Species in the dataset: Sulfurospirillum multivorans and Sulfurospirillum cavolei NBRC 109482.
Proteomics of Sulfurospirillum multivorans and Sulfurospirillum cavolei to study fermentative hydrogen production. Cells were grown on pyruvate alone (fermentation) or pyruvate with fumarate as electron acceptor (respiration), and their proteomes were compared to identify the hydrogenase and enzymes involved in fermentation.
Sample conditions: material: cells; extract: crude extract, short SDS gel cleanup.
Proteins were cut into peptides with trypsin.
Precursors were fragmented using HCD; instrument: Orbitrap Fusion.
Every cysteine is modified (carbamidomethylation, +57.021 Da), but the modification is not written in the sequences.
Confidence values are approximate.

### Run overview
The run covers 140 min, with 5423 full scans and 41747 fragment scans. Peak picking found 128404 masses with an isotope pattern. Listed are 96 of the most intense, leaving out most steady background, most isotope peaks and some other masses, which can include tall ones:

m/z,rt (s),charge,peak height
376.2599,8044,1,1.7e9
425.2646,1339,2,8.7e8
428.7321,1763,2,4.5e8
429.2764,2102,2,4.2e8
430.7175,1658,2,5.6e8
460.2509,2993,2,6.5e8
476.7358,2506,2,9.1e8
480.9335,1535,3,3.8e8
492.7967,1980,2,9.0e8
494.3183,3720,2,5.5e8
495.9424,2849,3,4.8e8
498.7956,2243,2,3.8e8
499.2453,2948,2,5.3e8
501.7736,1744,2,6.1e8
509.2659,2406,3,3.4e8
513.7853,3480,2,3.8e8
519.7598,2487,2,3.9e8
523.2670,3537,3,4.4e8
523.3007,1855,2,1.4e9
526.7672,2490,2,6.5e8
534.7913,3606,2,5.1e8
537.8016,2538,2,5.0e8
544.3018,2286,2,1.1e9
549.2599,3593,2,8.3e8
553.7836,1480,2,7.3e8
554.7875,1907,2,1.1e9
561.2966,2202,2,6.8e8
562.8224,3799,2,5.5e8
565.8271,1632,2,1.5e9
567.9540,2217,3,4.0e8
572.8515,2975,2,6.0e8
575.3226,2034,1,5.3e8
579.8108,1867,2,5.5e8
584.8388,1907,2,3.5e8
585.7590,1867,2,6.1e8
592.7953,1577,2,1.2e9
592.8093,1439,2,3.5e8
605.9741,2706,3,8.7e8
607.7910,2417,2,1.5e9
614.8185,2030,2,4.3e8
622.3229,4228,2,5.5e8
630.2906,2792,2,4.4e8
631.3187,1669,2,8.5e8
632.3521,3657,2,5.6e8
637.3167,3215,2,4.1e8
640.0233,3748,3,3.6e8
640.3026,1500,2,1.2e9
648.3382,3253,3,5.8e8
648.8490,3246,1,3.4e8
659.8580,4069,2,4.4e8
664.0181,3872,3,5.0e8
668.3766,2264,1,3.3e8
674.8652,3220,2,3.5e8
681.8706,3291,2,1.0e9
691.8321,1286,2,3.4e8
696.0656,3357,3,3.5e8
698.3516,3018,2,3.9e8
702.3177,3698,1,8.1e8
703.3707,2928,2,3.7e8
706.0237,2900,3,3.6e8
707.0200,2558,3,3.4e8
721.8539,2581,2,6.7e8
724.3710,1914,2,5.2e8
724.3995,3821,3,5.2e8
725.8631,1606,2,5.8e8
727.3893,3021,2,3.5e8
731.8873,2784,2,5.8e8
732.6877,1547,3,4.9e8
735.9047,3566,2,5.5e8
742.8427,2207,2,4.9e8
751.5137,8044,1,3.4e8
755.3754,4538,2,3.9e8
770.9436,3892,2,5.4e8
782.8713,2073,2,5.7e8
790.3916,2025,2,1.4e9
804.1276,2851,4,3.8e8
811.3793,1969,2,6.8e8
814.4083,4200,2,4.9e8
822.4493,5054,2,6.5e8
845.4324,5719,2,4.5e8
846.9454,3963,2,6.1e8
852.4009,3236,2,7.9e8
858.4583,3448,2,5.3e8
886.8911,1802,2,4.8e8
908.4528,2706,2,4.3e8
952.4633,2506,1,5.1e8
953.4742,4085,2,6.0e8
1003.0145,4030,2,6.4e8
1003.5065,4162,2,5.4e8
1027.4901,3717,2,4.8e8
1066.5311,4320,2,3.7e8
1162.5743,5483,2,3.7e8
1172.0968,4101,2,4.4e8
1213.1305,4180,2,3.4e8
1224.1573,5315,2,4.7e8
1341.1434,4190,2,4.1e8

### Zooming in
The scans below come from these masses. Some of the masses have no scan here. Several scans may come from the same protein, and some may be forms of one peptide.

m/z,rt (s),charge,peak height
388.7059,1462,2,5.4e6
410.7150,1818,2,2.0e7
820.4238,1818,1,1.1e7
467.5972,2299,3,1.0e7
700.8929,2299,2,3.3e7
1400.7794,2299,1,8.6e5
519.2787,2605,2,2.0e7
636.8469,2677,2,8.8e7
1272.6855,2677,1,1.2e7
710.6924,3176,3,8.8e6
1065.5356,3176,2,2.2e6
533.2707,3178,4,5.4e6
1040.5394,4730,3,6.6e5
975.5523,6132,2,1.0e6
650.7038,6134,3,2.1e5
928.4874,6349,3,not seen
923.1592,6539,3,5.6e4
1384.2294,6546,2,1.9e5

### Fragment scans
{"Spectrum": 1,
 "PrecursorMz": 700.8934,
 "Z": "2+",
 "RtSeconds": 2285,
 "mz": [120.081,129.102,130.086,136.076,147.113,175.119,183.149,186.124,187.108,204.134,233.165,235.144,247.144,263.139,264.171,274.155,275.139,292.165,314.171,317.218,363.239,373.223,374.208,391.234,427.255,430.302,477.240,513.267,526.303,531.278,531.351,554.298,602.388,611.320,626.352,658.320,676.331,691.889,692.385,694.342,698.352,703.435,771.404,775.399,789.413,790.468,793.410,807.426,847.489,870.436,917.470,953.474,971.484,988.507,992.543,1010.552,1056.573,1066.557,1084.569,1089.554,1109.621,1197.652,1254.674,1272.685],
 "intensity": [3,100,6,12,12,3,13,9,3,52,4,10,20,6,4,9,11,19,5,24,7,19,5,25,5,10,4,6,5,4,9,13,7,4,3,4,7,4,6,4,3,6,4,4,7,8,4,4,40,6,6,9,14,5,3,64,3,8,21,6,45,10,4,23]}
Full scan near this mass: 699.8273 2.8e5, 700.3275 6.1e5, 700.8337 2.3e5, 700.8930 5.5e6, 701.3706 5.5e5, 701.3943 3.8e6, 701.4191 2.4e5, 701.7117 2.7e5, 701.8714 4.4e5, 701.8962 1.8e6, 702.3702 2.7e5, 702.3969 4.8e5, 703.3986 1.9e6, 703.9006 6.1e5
Best candidate: KYVYGSTATLIGK (high)
Explained peaks: 147.113 [y_1] | 204.134 [y_2] | 317.218 [y_3] | 430.302 [y_4] | 531.351 [y_5] | 602.388 [y_6] | 703.435 [y_7] | 790.468 [y_8] | 847.489 [y_9] | 1010.552 [y_10] | 1109.621 [y_11] | 1272.685 [y_12] | 292.165 [b_2] | 391.234 [b_3] | 554.298 [b_4] | 611.320 [b_5] | 698.352 [b_6] | 870.436 [b_8] | 971.484 [b_9] | 1084.569 [b_10] | 1197.652 [b_11] | 1254.674 [b_12] | 129.102 [y_1-H2O] | 130.086 [y_1-NH3] | 186.124 [y_2-H2O] | 187.108 [y_2-NH3] | 992.543 [y_10-H2O] | 274.155 [b_2-H2O] | 275.139 [b_2-NH3] | 373.223 [b_3-H2O] | 374.208 [b_3-NH3] | 953.474 [b_9-H2O] | 477.240 [b_9-H2O++] | 1066.557 [b_10-H2O] | 264.171 [a_2] | 363.239 [a_3] | 526.303 [a_4] | 1056.573 [a_10] | 691.889 [prec-H2O++] | 692.385 [prec-NH3++] | 235.144 [int. YV-CO] | 263.139 [int. YV] | 136.076 [Imm-Y]
Likely also present: IAQTAQESLDGIR [z=2] - 175.119 [y_1] | 789.413 [y_7] | 917.470 [y_8] | 988.507 [y_9] | 1089.554 [y_10]

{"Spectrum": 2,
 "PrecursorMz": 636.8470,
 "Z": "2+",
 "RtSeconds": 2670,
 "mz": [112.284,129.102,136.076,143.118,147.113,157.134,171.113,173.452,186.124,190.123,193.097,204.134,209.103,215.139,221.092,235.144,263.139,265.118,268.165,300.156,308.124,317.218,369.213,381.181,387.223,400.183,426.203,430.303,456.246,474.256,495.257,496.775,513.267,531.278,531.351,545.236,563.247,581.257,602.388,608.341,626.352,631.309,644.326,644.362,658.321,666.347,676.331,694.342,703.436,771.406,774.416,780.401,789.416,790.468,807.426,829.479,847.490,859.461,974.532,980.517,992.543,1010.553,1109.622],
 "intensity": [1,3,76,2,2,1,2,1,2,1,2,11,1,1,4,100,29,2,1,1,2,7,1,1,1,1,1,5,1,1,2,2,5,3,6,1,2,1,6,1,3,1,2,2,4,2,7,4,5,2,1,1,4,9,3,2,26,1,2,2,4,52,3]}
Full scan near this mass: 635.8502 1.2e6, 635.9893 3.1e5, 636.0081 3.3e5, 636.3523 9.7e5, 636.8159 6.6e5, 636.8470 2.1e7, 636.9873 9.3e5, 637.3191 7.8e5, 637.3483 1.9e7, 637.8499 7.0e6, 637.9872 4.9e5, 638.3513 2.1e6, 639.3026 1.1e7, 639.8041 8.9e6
Against scan 1, the neutral mass is about 128.09 Da lighter. Shared peaks include scan 1's y_4, y_5, y_6, y_7, y_8, y_9, y_10 and y_11. Shifted by that mass: that scan's b_3 to 263.139 (b_2 here), b_4 to 426.203 (b_3 here).
Best candidate: YVYGSTATLIGK (high)
Explained peaks: 147.113 [y_1] | 204.134 [y_2] | 317.218 [y_3] | 430.303 [y_4] | 531.351 [y_5] | 602.388 [y_6] | 703.436 [y_7] | 790.468 [y_8] | 847.490 [y_9] | 1010.553 [y_10] | 1109.622 [y_11] | 263.139 [b_2] | 426.203 [b_3] | 129.102 [y_1-H2O] | 186.124 [y_2-H2O] | 387.223 [y_8-NH3++] | 829.479 [y_9-H2O] | 992.543 [y_10-H2O] | 496.775 [y_10-H2O++] | 235.144 [a_2] | 143.118 [int. IG-CO] | 171.113 [int. IG] | 193.097 [int. YG-CO] | 215.139 [int. TL] | 221.092 [int. YG] | 308.124 [int. YGS] | 136.076 [Imm-Y]

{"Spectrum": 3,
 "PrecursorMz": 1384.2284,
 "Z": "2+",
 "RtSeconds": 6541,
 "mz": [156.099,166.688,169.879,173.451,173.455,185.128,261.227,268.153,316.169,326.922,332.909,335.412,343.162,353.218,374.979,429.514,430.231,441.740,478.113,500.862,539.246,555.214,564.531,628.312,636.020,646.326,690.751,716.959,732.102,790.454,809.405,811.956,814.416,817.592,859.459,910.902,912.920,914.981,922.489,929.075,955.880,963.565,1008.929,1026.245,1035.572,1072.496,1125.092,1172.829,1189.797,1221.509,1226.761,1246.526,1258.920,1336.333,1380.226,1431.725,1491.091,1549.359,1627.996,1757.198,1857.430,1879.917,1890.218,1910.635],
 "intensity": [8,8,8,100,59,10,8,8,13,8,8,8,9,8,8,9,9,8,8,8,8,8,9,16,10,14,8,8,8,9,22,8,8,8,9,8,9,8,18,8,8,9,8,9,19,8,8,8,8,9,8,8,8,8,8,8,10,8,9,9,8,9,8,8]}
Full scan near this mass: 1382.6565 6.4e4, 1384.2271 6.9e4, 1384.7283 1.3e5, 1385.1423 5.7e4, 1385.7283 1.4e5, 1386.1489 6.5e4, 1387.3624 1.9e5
Best candidate: IAMVGSSVSPSIFDVLEIIGYEDVVK (low)
Explained peaks: 809.405 [y_7] | 922.489 [y_8] | 1035.572 [y_9] | 185.128 [b_2] | 316.169 [b_3] | 646.326 [b_7] | 628.312 [b_7-H2O] | 814.416 [b_9-H2O]

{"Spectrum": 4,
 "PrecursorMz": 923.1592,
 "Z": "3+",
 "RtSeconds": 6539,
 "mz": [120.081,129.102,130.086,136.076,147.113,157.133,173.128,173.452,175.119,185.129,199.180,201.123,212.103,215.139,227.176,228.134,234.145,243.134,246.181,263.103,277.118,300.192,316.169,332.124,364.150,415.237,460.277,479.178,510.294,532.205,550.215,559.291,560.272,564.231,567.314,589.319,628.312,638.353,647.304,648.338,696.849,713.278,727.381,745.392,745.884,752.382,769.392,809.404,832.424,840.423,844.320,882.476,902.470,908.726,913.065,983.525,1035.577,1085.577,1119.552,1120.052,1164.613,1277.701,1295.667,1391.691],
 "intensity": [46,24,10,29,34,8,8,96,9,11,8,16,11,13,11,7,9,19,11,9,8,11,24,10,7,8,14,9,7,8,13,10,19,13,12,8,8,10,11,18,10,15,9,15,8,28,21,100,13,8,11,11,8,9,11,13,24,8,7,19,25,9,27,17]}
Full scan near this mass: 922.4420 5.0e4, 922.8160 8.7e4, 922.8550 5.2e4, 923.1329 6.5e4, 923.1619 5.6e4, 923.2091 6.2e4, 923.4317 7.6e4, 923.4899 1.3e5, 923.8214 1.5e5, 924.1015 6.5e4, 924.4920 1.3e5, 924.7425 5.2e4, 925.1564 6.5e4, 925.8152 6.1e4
Best candidate: IAMVGSSVSPSIFDVLEIIGYEDVVK (high)
Explained peaks: 147.113 [y_1] | 246.181 [y_2] | 173.128 [y_3++] | 460.277 [y_4] | 589.319 [y_5] | 752.382 [y_6] | 809.404 [y_7] | 1035.577 [y_9] | 1164.613 [y_10] | 1277.701 [y_11] | 185.129 [b_2] | 316.169 [b_3] | 415.237 [b_4] | 559.291 [b_6] | 745.392 [b_8] | 832.424 [b_9] | 1391.691 [b_14] | 129.102 [y_1-H2O] | 130.086 [y_1-NH3] | 628.312 [b_7-H2O] | 727.381 [b_8-H2O] | 157.133 [a_2] | 199.180 [int. II-CO] | 201.123 [int. SI] | 215.139 [int. LE-CO] | 227.176 [int. II] | 243.134 [int. LE] | 263.103 [int. FD] | 560.272 [int. PSIFD] | 120.081 [Imm-F] | 136.076 [Imm-Y]

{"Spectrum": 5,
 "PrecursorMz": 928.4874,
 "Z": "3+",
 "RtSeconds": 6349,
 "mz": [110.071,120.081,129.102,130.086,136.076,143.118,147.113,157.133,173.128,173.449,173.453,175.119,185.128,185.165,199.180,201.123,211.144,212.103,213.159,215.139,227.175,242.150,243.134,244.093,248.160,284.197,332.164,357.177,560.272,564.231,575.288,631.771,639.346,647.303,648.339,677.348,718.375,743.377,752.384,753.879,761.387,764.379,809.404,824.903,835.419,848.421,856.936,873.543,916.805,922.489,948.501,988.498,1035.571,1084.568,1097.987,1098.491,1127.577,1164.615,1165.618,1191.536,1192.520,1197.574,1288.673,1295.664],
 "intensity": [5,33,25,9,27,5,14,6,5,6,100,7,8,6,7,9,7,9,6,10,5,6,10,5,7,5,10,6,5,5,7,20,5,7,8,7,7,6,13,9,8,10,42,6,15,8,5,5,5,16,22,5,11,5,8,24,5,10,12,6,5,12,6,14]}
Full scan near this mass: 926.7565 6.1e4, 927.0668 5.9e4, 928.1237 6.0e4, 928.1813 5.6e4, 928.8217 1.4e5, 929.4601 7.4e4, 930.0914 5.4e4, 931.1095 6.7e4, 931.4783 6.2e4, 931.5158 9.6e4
Compared with scan 4, the neutral mass is about 15.98 Da heavier. Shared peaks include that scan's b_2, y_1, y_3++, y_6, y_7, y_9 and y_10. Moved by the same mass: scan 4's b_6 to 575.288, b_8 to 761.387, b_9 to 848.421.
Best candidate: IAM[+15.9949]VGSSVSPSIFDVLEIIGYEDVVK (high)
Explained peaks: 147.113 [y_1] | 173.128 [y_3++] | 752.384 [y_6] | 809.404 [y_7] | 922.489 [y_8] | 1035.571 [y_9] | 1164.615 [y_10] | 185.128 [b_2] | 332.164 [b_3] | 575.288 [b_6] | 761.387 [b_8] | 848.421 [b_9] | 129.102 [y_1-H2O] | 130.086 [y_1-NH3] | 743.377 [b_8-H2O] | 1127.577 [b_12-H2O] | 157.133 [a_2] | 284.197 [int. IIG] | 560.272 [int. PSIFD] | 120.081 [Imm-F] | 136.076 [Imm-Y] | 1165.618 [y_10 iso1]

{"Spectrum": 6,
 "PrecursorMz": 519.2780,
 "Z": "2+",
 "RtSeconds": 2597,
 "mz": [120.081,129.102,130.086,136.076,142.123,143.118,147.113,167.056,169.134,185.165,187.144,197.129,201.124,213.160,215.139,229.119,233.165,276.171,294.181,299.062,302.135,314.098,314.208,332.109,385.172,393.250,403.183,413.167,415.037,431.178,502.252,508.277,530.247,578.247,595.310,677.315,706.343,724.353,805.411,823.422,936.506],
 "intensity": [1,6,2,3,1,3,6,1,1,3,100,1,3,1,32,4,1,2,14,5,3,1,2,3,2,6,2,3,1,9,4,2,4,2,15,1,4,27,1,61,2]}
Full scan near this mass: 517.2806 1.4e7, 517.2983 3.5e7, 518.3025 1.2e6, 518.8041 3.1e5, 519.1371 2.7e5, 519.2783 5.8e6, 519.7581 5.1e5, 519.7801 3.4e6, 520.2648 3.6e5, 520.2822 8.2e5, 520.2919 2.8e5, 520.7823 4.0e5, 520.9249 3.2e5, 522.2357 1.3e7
Best candidate: TLVESDVFK (high)
Explained peaks: 147.113 [y_1] | 294.181 [y_2] | 393.250 [y_3] | 508.277 [y_4] | 595.310 [y_5] | 724.353 [y_6] | 823.422 [y_7] | 936.506 [y_8] | 215.139 [b_2] | 314.208 [b_3] | 129.102 [y_1-H2O] | 130.086 [y_1-NH3] | 276.171 [y_2-H2O] | 706.343 [y_6-H2O] | 805.411 [y_7-H2O] | 197.129 [b_2-H2O] | 187.144 [a_2] | 185.165 [int. LV-CO] | 201.124 [int. VE-CO] | 213.160 [int. LV] | 229.119 [int. VE] | 302.135 [int. SDV] | 314.098 [int. ESD-H2O] | 332.109 [int. ESD] | 431.178 [int. VESD] | 120.081 [Imm-F]

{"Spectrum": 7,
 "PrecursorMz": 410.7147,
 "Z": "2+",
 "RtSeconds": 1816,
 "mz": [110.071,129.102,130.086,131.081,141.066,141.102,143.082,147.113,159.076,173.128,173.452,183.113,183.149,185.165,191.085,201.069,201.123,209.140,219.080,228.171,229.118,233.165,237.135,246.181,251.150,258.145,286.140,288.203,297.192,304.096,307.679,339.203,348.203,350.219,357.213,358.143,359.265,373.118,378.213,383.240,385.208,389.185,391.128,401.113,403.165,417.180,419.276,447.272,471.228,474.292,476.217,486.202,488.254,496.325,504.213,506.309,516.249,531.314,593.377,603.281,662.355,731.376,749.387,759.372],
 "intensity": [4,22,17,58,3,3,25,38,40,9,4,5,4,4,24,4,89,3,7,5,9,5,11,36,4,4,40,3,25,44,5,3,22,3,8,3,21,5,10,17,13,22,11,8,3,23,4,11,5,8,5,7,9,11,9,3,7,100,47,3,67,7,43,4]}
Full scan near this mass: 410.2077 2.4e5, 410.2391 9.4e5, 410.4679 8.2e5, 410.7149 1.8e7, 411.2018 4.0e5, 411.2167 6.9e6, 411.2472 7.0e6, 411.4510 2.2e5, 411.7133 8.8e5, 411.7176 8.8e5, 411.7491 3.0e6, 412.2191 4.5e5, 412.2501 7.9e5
Best candidate: ASMGDLVK (high)
Explained peaks: 147.113 [y_1] | 246.181 [y_2] | 359.265 [y_3] | 474.292 [y_4] | 531.314 [y_5] | 662.355 [y_6] | 749.387 [y_7] | 159.076 [b_2] | 129.102 [y_1-H2O] | 130.086 [y_1-NH3] | 228.171 [y_2-H2O] | 731.376 [y_7-H2O] | 141.066 [b_2-H2O] | 131.081 [a_2] | 191.085 [int. SM-CO] | 201.069 [int. SM-H2O] | 201.123 [int. DL-CO] | 219.080 [int. SM] | 229.118 [int. DL] | 286.140 [int. GDL] | 304.096 [int. MGD] | 385.208 [int. GDLV] | 391.128 [int. SMGD] | 417.180 [int. MGDL]

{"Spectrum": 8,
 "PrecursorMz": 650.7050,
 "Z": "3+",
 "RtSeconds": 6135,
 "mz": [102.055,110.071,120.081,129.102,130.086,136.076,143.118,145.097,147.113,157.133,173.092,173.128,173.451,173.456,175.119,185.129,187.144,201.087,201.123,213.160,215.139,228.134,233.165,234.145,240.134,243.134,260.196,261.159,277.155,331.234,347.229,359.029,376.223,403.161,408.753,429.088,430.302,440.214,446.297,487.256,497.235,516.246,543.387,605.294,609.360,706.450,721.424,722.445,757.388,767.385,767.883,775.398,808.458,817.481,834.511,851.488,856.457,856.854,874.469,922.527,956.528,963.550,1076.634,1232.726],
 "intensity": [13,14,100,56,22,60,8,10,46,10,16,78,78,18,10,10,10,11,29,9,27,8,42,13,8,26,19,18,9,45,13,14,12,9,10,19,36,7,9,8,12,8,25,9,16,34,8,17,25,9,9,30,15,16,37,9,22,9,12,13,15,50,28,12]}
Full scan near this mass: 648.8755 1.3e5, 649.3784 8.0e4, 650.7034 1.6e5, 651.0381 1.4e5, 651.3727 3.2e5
Best candidate: FLTADGLGVLEQYLVALK (high)
Explained peaks: 147.113 [y_1] | 260.196 [y_2] | 331.234 [y_3] | 430.302 [y_4] | 543.387 [y_5] | 706.450 [y_6] | 834.511 [y_7] | 963.550 [y_8] | 1076.634 [y_9] | 1232.726 [y_11] | 261.159 [b_2] | 605.294 [b_6] | 775.398 [b_8] | 874.469 [b_9] | 129.102 [y_1-H2O] | 130.086 [y_1-NH3] | 817.481 [y_7-NH3] | 757.388 [b_8-H2O] | 856.457 [b_9-H2O] | 233.165 [a_2] | 145.097 [int. TA-CO] | 157.133 [int. AL-CO] | 173.092 [int. TA] | 185.129 [int. AL] | 187.144 [int. LT-CO] | 213.160 [int. VL] | 215.139 [int. LT] | 228.134 [int. GLG] | 243.134 [int. LE] | 277.155 [int. YL] | 376.223 [int. YLV] | 102.055 [Imm-E] | 120.081 [Imm-F] | 136.076 [Imm-Y]

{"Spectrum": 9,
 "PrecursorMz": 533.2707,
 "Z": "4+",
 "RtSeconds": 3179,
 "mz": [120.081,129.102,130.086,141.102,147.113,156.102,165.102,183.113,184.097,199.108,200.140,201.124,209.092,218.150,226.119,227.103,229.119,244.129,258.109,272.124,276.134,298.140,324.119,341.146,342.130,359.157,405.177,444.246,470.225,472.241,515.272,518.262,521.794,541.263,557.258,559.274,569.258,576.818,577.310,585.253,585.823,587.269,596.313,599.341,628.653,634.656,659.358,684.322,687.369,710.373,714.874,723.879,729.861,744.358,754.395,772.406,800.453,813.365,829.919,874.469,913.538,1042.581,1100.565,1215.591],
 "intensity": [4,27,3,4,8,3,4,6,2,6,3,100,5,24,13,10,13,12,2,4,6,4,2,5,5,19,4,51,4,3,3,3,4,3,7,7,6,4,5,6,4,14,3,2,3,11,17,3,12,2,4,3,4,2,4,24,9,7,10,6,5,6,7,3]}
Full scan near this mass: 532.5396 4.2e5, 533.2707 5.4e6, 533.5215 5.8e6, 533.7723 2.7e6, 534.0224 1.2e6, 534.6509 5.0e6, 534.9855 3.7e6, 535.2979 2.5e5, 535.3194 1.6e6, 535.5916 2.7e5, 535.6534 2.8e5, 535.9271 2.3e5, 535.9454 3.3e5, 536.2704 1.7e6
Best candidate: DLDKDPEFQELIKDPEAK (high)
Explained peaks: 147.113 [y_1] | 218.150 [y_2] | 444.246 [y_4] | 559.274 [y_5] | 687.369 [y_6] | 800.453 [y_7] | 913.538 [y_8] | 1042.581 [y_9] | 521.794 [y_9++] | 585.823 [y_10++] | 659.358 [y_11++] | 723.879 [y_12++] | 772.406 [y_13++] | 515.272 [y_13+++] | 829.919 [y_14++] | 596.313 [y_15+++] | 634.656 [y_16+++] | 229.119 [b_2] | 472.241 [b_4] | 587.269 [b_5] | 684.322 [b_6] | 813.365 [b_7] | 129.102 [y_1-H2O] | 130.086 [y_1-NH3] | 200.140 [y_2-H2O] | 541.263 [y_5-H2O] | 576.818 [y_10-H2O++] | 577.310 [y_10-NH3++] | 714.874 [y_12-H2O++] | 569.258 [b_5-H2O] | 201.124 [a_2] | 199.108 [int. PE-CO] | 209.092 [int. PE-H2O] | 227.103 [int. PE] | 244.129 [int. DK] | 258.109 [int. QE] | 276.134 [int. FQ] | 298.140 [int. PEA] | 324.119 [int. DPE-H2O] | 342.130 [int. DPE] | 359.157 [int. DKD] | 405.177 [int. EFQ] | 470.225 [int. KDPE] | 518.262 [int. FQEL] | 744.358 [int. PEFQEL] | 120.081 [Imm-F]

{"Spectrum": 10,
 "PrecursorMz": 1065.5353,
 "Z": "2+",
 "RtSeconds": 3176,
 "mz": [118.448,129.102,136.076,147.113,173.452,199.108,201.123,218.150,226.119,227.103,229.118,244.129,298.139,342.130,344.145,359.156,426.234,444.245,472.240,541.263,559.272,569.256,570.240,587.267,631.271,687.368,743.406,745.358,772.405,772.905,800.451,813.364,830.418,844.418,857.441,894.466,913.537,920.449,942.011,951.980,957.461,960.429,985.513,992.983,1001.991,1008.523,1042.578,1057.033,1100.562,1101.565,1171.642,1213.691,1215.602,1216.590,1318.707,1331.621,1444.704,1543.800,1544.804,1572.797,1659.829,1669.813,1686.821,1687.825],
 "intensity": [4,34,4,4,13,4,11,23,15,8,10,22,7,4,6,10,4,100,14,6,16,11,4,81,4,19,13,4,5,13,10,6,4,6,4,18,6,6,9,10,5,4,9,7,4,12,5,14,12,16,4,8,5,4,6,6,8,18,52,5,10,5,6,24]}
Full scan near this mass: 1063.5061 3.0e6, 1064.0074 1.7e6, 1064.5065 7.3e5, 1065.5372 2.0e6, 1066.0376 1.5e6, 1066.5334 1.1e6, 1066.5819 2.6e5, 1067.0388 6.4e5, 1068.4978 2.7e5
Same neutral mass as scan 9, at another charge and at about the same time. Recurring here: that scan's y_2, y_4, y_5, y_6, y_7, y_8, y_9 and y_13++.
Best candidate: DLDKDPEFQELIKDPEAK (high)
Explained peaks: 147.113 [y_1] | 218.150 [y_2] | 444.245 [y_4] | 559.272 [y_5] | 687.368 [y_6] | 800.451 [y_7] | 913.537 [y_8] | 1042.578 [y_9] | 1543.800 [y_13] | 772.405 [y_13++] | 229.118 [b_2] | 344.145 [b_3] | 472.240 [b_4] | 587.267 [b_5] | 813.364 [b_7] | 960.429 [b_8] | 1686.821 [b_14] | 129.102 [y_1-H2O] | 426.234 [y_4-H2O] | 541.263 [y_5-H2O] | 569.256 [b_5-H2O] | 570.240 [b_5-NH3] | 201.123 [a_2] | 199.108 [int. PE-CO] | 227.103 [int. PE] | 244.129 [int. DK] | 298.139 [int. PEA] | 342.130 [int. DPE] | 359.156 [int. DKD] | 631.271 [int. PEFQE]

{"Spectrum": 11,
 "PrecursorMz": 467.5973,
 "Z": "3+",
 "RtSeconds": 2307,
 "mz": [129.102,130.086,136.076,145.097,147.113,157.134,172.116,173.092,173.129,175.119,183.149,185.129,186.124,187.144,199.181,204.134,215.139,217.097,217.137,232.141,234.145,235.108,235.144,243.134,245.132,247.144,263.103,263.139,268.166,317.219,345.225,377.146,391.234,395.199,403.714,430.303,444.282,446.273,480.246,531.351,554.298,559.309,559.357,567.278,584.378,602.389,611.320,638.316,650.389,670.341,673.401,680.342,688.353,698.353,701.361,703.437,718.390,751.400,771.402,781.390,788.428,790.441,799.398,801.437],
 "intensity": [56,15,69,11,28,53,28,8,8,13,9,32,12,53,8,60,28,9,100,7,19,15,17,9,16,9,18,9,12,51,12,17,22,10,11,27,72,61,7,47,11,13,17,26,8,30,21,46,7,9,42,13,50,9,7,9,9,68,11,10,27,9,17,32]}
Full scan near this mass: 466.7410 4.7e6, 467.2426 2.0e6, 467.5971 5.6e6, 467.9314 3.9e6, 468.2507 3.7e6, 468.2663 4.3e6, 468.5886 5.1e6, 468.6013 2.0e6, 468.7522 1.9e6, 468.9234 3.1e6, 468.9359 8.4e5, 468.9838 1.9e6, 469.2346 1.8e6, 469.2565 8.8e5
The same neutral mass as scan 1, at another charge and at about the same time. The peaks in common include scan 1's b_6, y_1, y_2, y_3, y_4, y_5, y_6 and y_7.
Best candidate: KYVYGSTATLIGK (high)
Explained peaks: 147.113 [y_1] | 204.134 [y_2] | 317.219 [y_3] | 430.303 [y_4] | 531.351 [y_5] | 602.389 [y_6] | 703.437 [y_7] | 391.234 [b_3] | 554.298 [b_4] | 611.320 [b_5] | 698.353 [b_6] | 799.398 [b_7] | 129.102 [y_1-H2O] | 130.086 [y_1-NH3] | 186.124 [y_2-H2O] | 584.378 [y_6-H2O] | 680.342 [b_6-H2O] | 781.390 [b_7-H2O] | 771.402 [a_7] | 136.076 [Imm-Y]

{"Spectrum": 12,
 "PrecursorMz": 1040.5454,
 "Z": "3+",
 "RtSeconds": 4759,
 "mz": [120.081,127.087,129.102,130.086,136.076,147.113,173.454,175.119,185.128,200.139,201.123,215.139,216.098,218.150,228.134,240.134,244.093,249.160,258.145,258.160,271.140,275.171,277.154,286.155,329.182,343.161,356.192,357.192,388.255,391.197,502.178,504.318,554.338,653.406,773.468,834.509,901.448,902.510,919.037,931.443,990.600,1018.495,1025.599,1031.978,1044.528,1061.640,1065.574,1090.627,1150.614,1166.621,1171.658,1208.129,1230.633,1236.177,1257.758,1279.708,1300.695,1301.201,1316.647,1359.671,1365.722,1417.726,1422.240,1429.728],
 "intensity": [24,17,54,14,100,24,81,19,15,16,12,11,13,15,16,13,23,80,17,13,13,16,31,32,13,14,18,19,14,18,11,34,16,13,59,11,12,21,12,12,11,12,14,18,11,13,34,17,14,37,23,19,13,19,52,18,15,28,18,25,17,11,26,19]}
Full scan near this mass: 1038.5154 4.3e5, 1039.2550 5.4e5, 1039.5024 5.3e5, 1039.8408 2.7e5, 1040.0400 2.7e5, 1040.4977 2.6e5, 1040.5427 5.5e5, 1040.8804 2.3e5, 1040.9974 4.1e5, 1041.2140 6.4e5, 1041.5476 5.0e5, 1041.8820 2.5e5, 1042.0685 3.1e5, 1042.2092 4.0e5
Best candidate: YLNEEEYETLYLSSKPVAGVGLYLIQK (high)
Explained peaks: 147.113 [y_1] | 275.171 [y_2] | 388.255 [y_3] | 834.509 [y_7] | 990.600 [y_9] | 1061.640 [y_10] | 1257.758 [y_12] | 1025.599 [y_19++] | 1171.658 [y_21++] | 1236.177 [y_22++] | 1300.695 [y_23++] | 1422.240 [y_25++] | 277.154 [b_2] | 391.197 [b_3] | 129.102 [y_1-H2O] | 130.086 [y_1-NH3] | 258.145 [y_2-NH3] | 249.160 [a_2] | 228.134 [int. VAG] | 502.178 [int. NEEE] | 136.076 [Imm-Y] | 1301.201 [y_23++ iso1]

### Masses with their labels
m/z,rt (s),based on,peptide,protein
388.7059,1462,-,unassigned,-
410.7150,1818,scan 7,ASMGDLVK,Anaerobic C4-dicarboxylate transporter (A0AA86DY85)
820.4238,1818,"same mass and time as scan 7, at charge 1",ASMGDLVK,Anaerobic C4-dicarboxylate transporter (A0AA86DY85)
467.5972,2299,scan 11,KYVYGSTATLIGK,Anaerobic C4-dicarboxylate transporter (A0AA86DY85)
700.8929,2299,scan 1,KYVYGSTATLIGK,Anaerobic C4-dicarboxylate transporter (A0AA86DY85)
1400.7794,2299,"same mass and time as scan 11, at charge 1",KYVYGSTATLIGK,Anaerobic C4-dicarboxylate transporter (A0AA86DY85)
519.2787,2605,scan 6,TLVESDVFK,Anaerobic C4-dicarboxylate transporter (A0AA86DY85)
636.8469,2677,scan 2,YVYGSTATLIGK,Anaerobic C4-dicarboxylate transporter (A0AA86DY85)
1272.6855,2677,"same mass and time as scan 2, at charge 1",YVYGSTATLIGK,Anaerobic C4-dicarboxylate transporter (A0AA86DY85)
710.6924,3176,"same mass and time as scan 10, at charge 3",DLDKDPEFQELIKDPEAK,Anaerobic C4-dicarboxylate transporter (A0AA86DY85)
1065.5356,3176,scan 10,DLDKDPEFQELIKDPEAK,Anaerobic C4-dicarboxylate transporter (A0AA86DY85)
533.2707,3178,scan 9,DLDKDPEFQELIKDPEAK,Anaerobic C4-dicarboxylate transporter (A0AA86DY85)
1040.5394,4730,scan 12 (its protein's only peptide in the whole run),YLNEEEYETLYLSSKPVAGVGLYLIQK,prc1 (rests on one peptide)
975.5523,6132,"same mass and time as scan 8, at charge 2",FLTADGLGVLEQYLVALK,gltX2
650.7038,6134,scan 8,FLTADGLGVLEQYLVALK,gltX2
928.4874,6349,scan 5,IAM[+15.9949]VGSSVSPSIFDVLEIIGYEDVVK,gltX2
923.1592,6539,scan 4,IAMVGSSVSPSIFDVLEIIGYEDVVK,gltX2
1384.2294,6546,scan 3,IAMVGSSVSPSIFDVLEIIGYEDVVK (uncertain),"gltX2, if the peptide is right"

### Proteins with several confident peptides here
- Scans 1, 2, 6, 7, 9, 10 and 11: 5 peptides of Anaerobic C4-dicarboxylate transporter (SMUL_1681, A0AA86DY85). These scans cover residues 187-217, 286-294 and 323-330 of its 438 residues.
- Scans 4, 5 and 8: 2 peptides of Glutamate--tRNA ligase (gltX2, A0AA86E0Z8). These scans cover residues 375-392 and 427-452 of its 467 residues. Scan 3 may belong here too.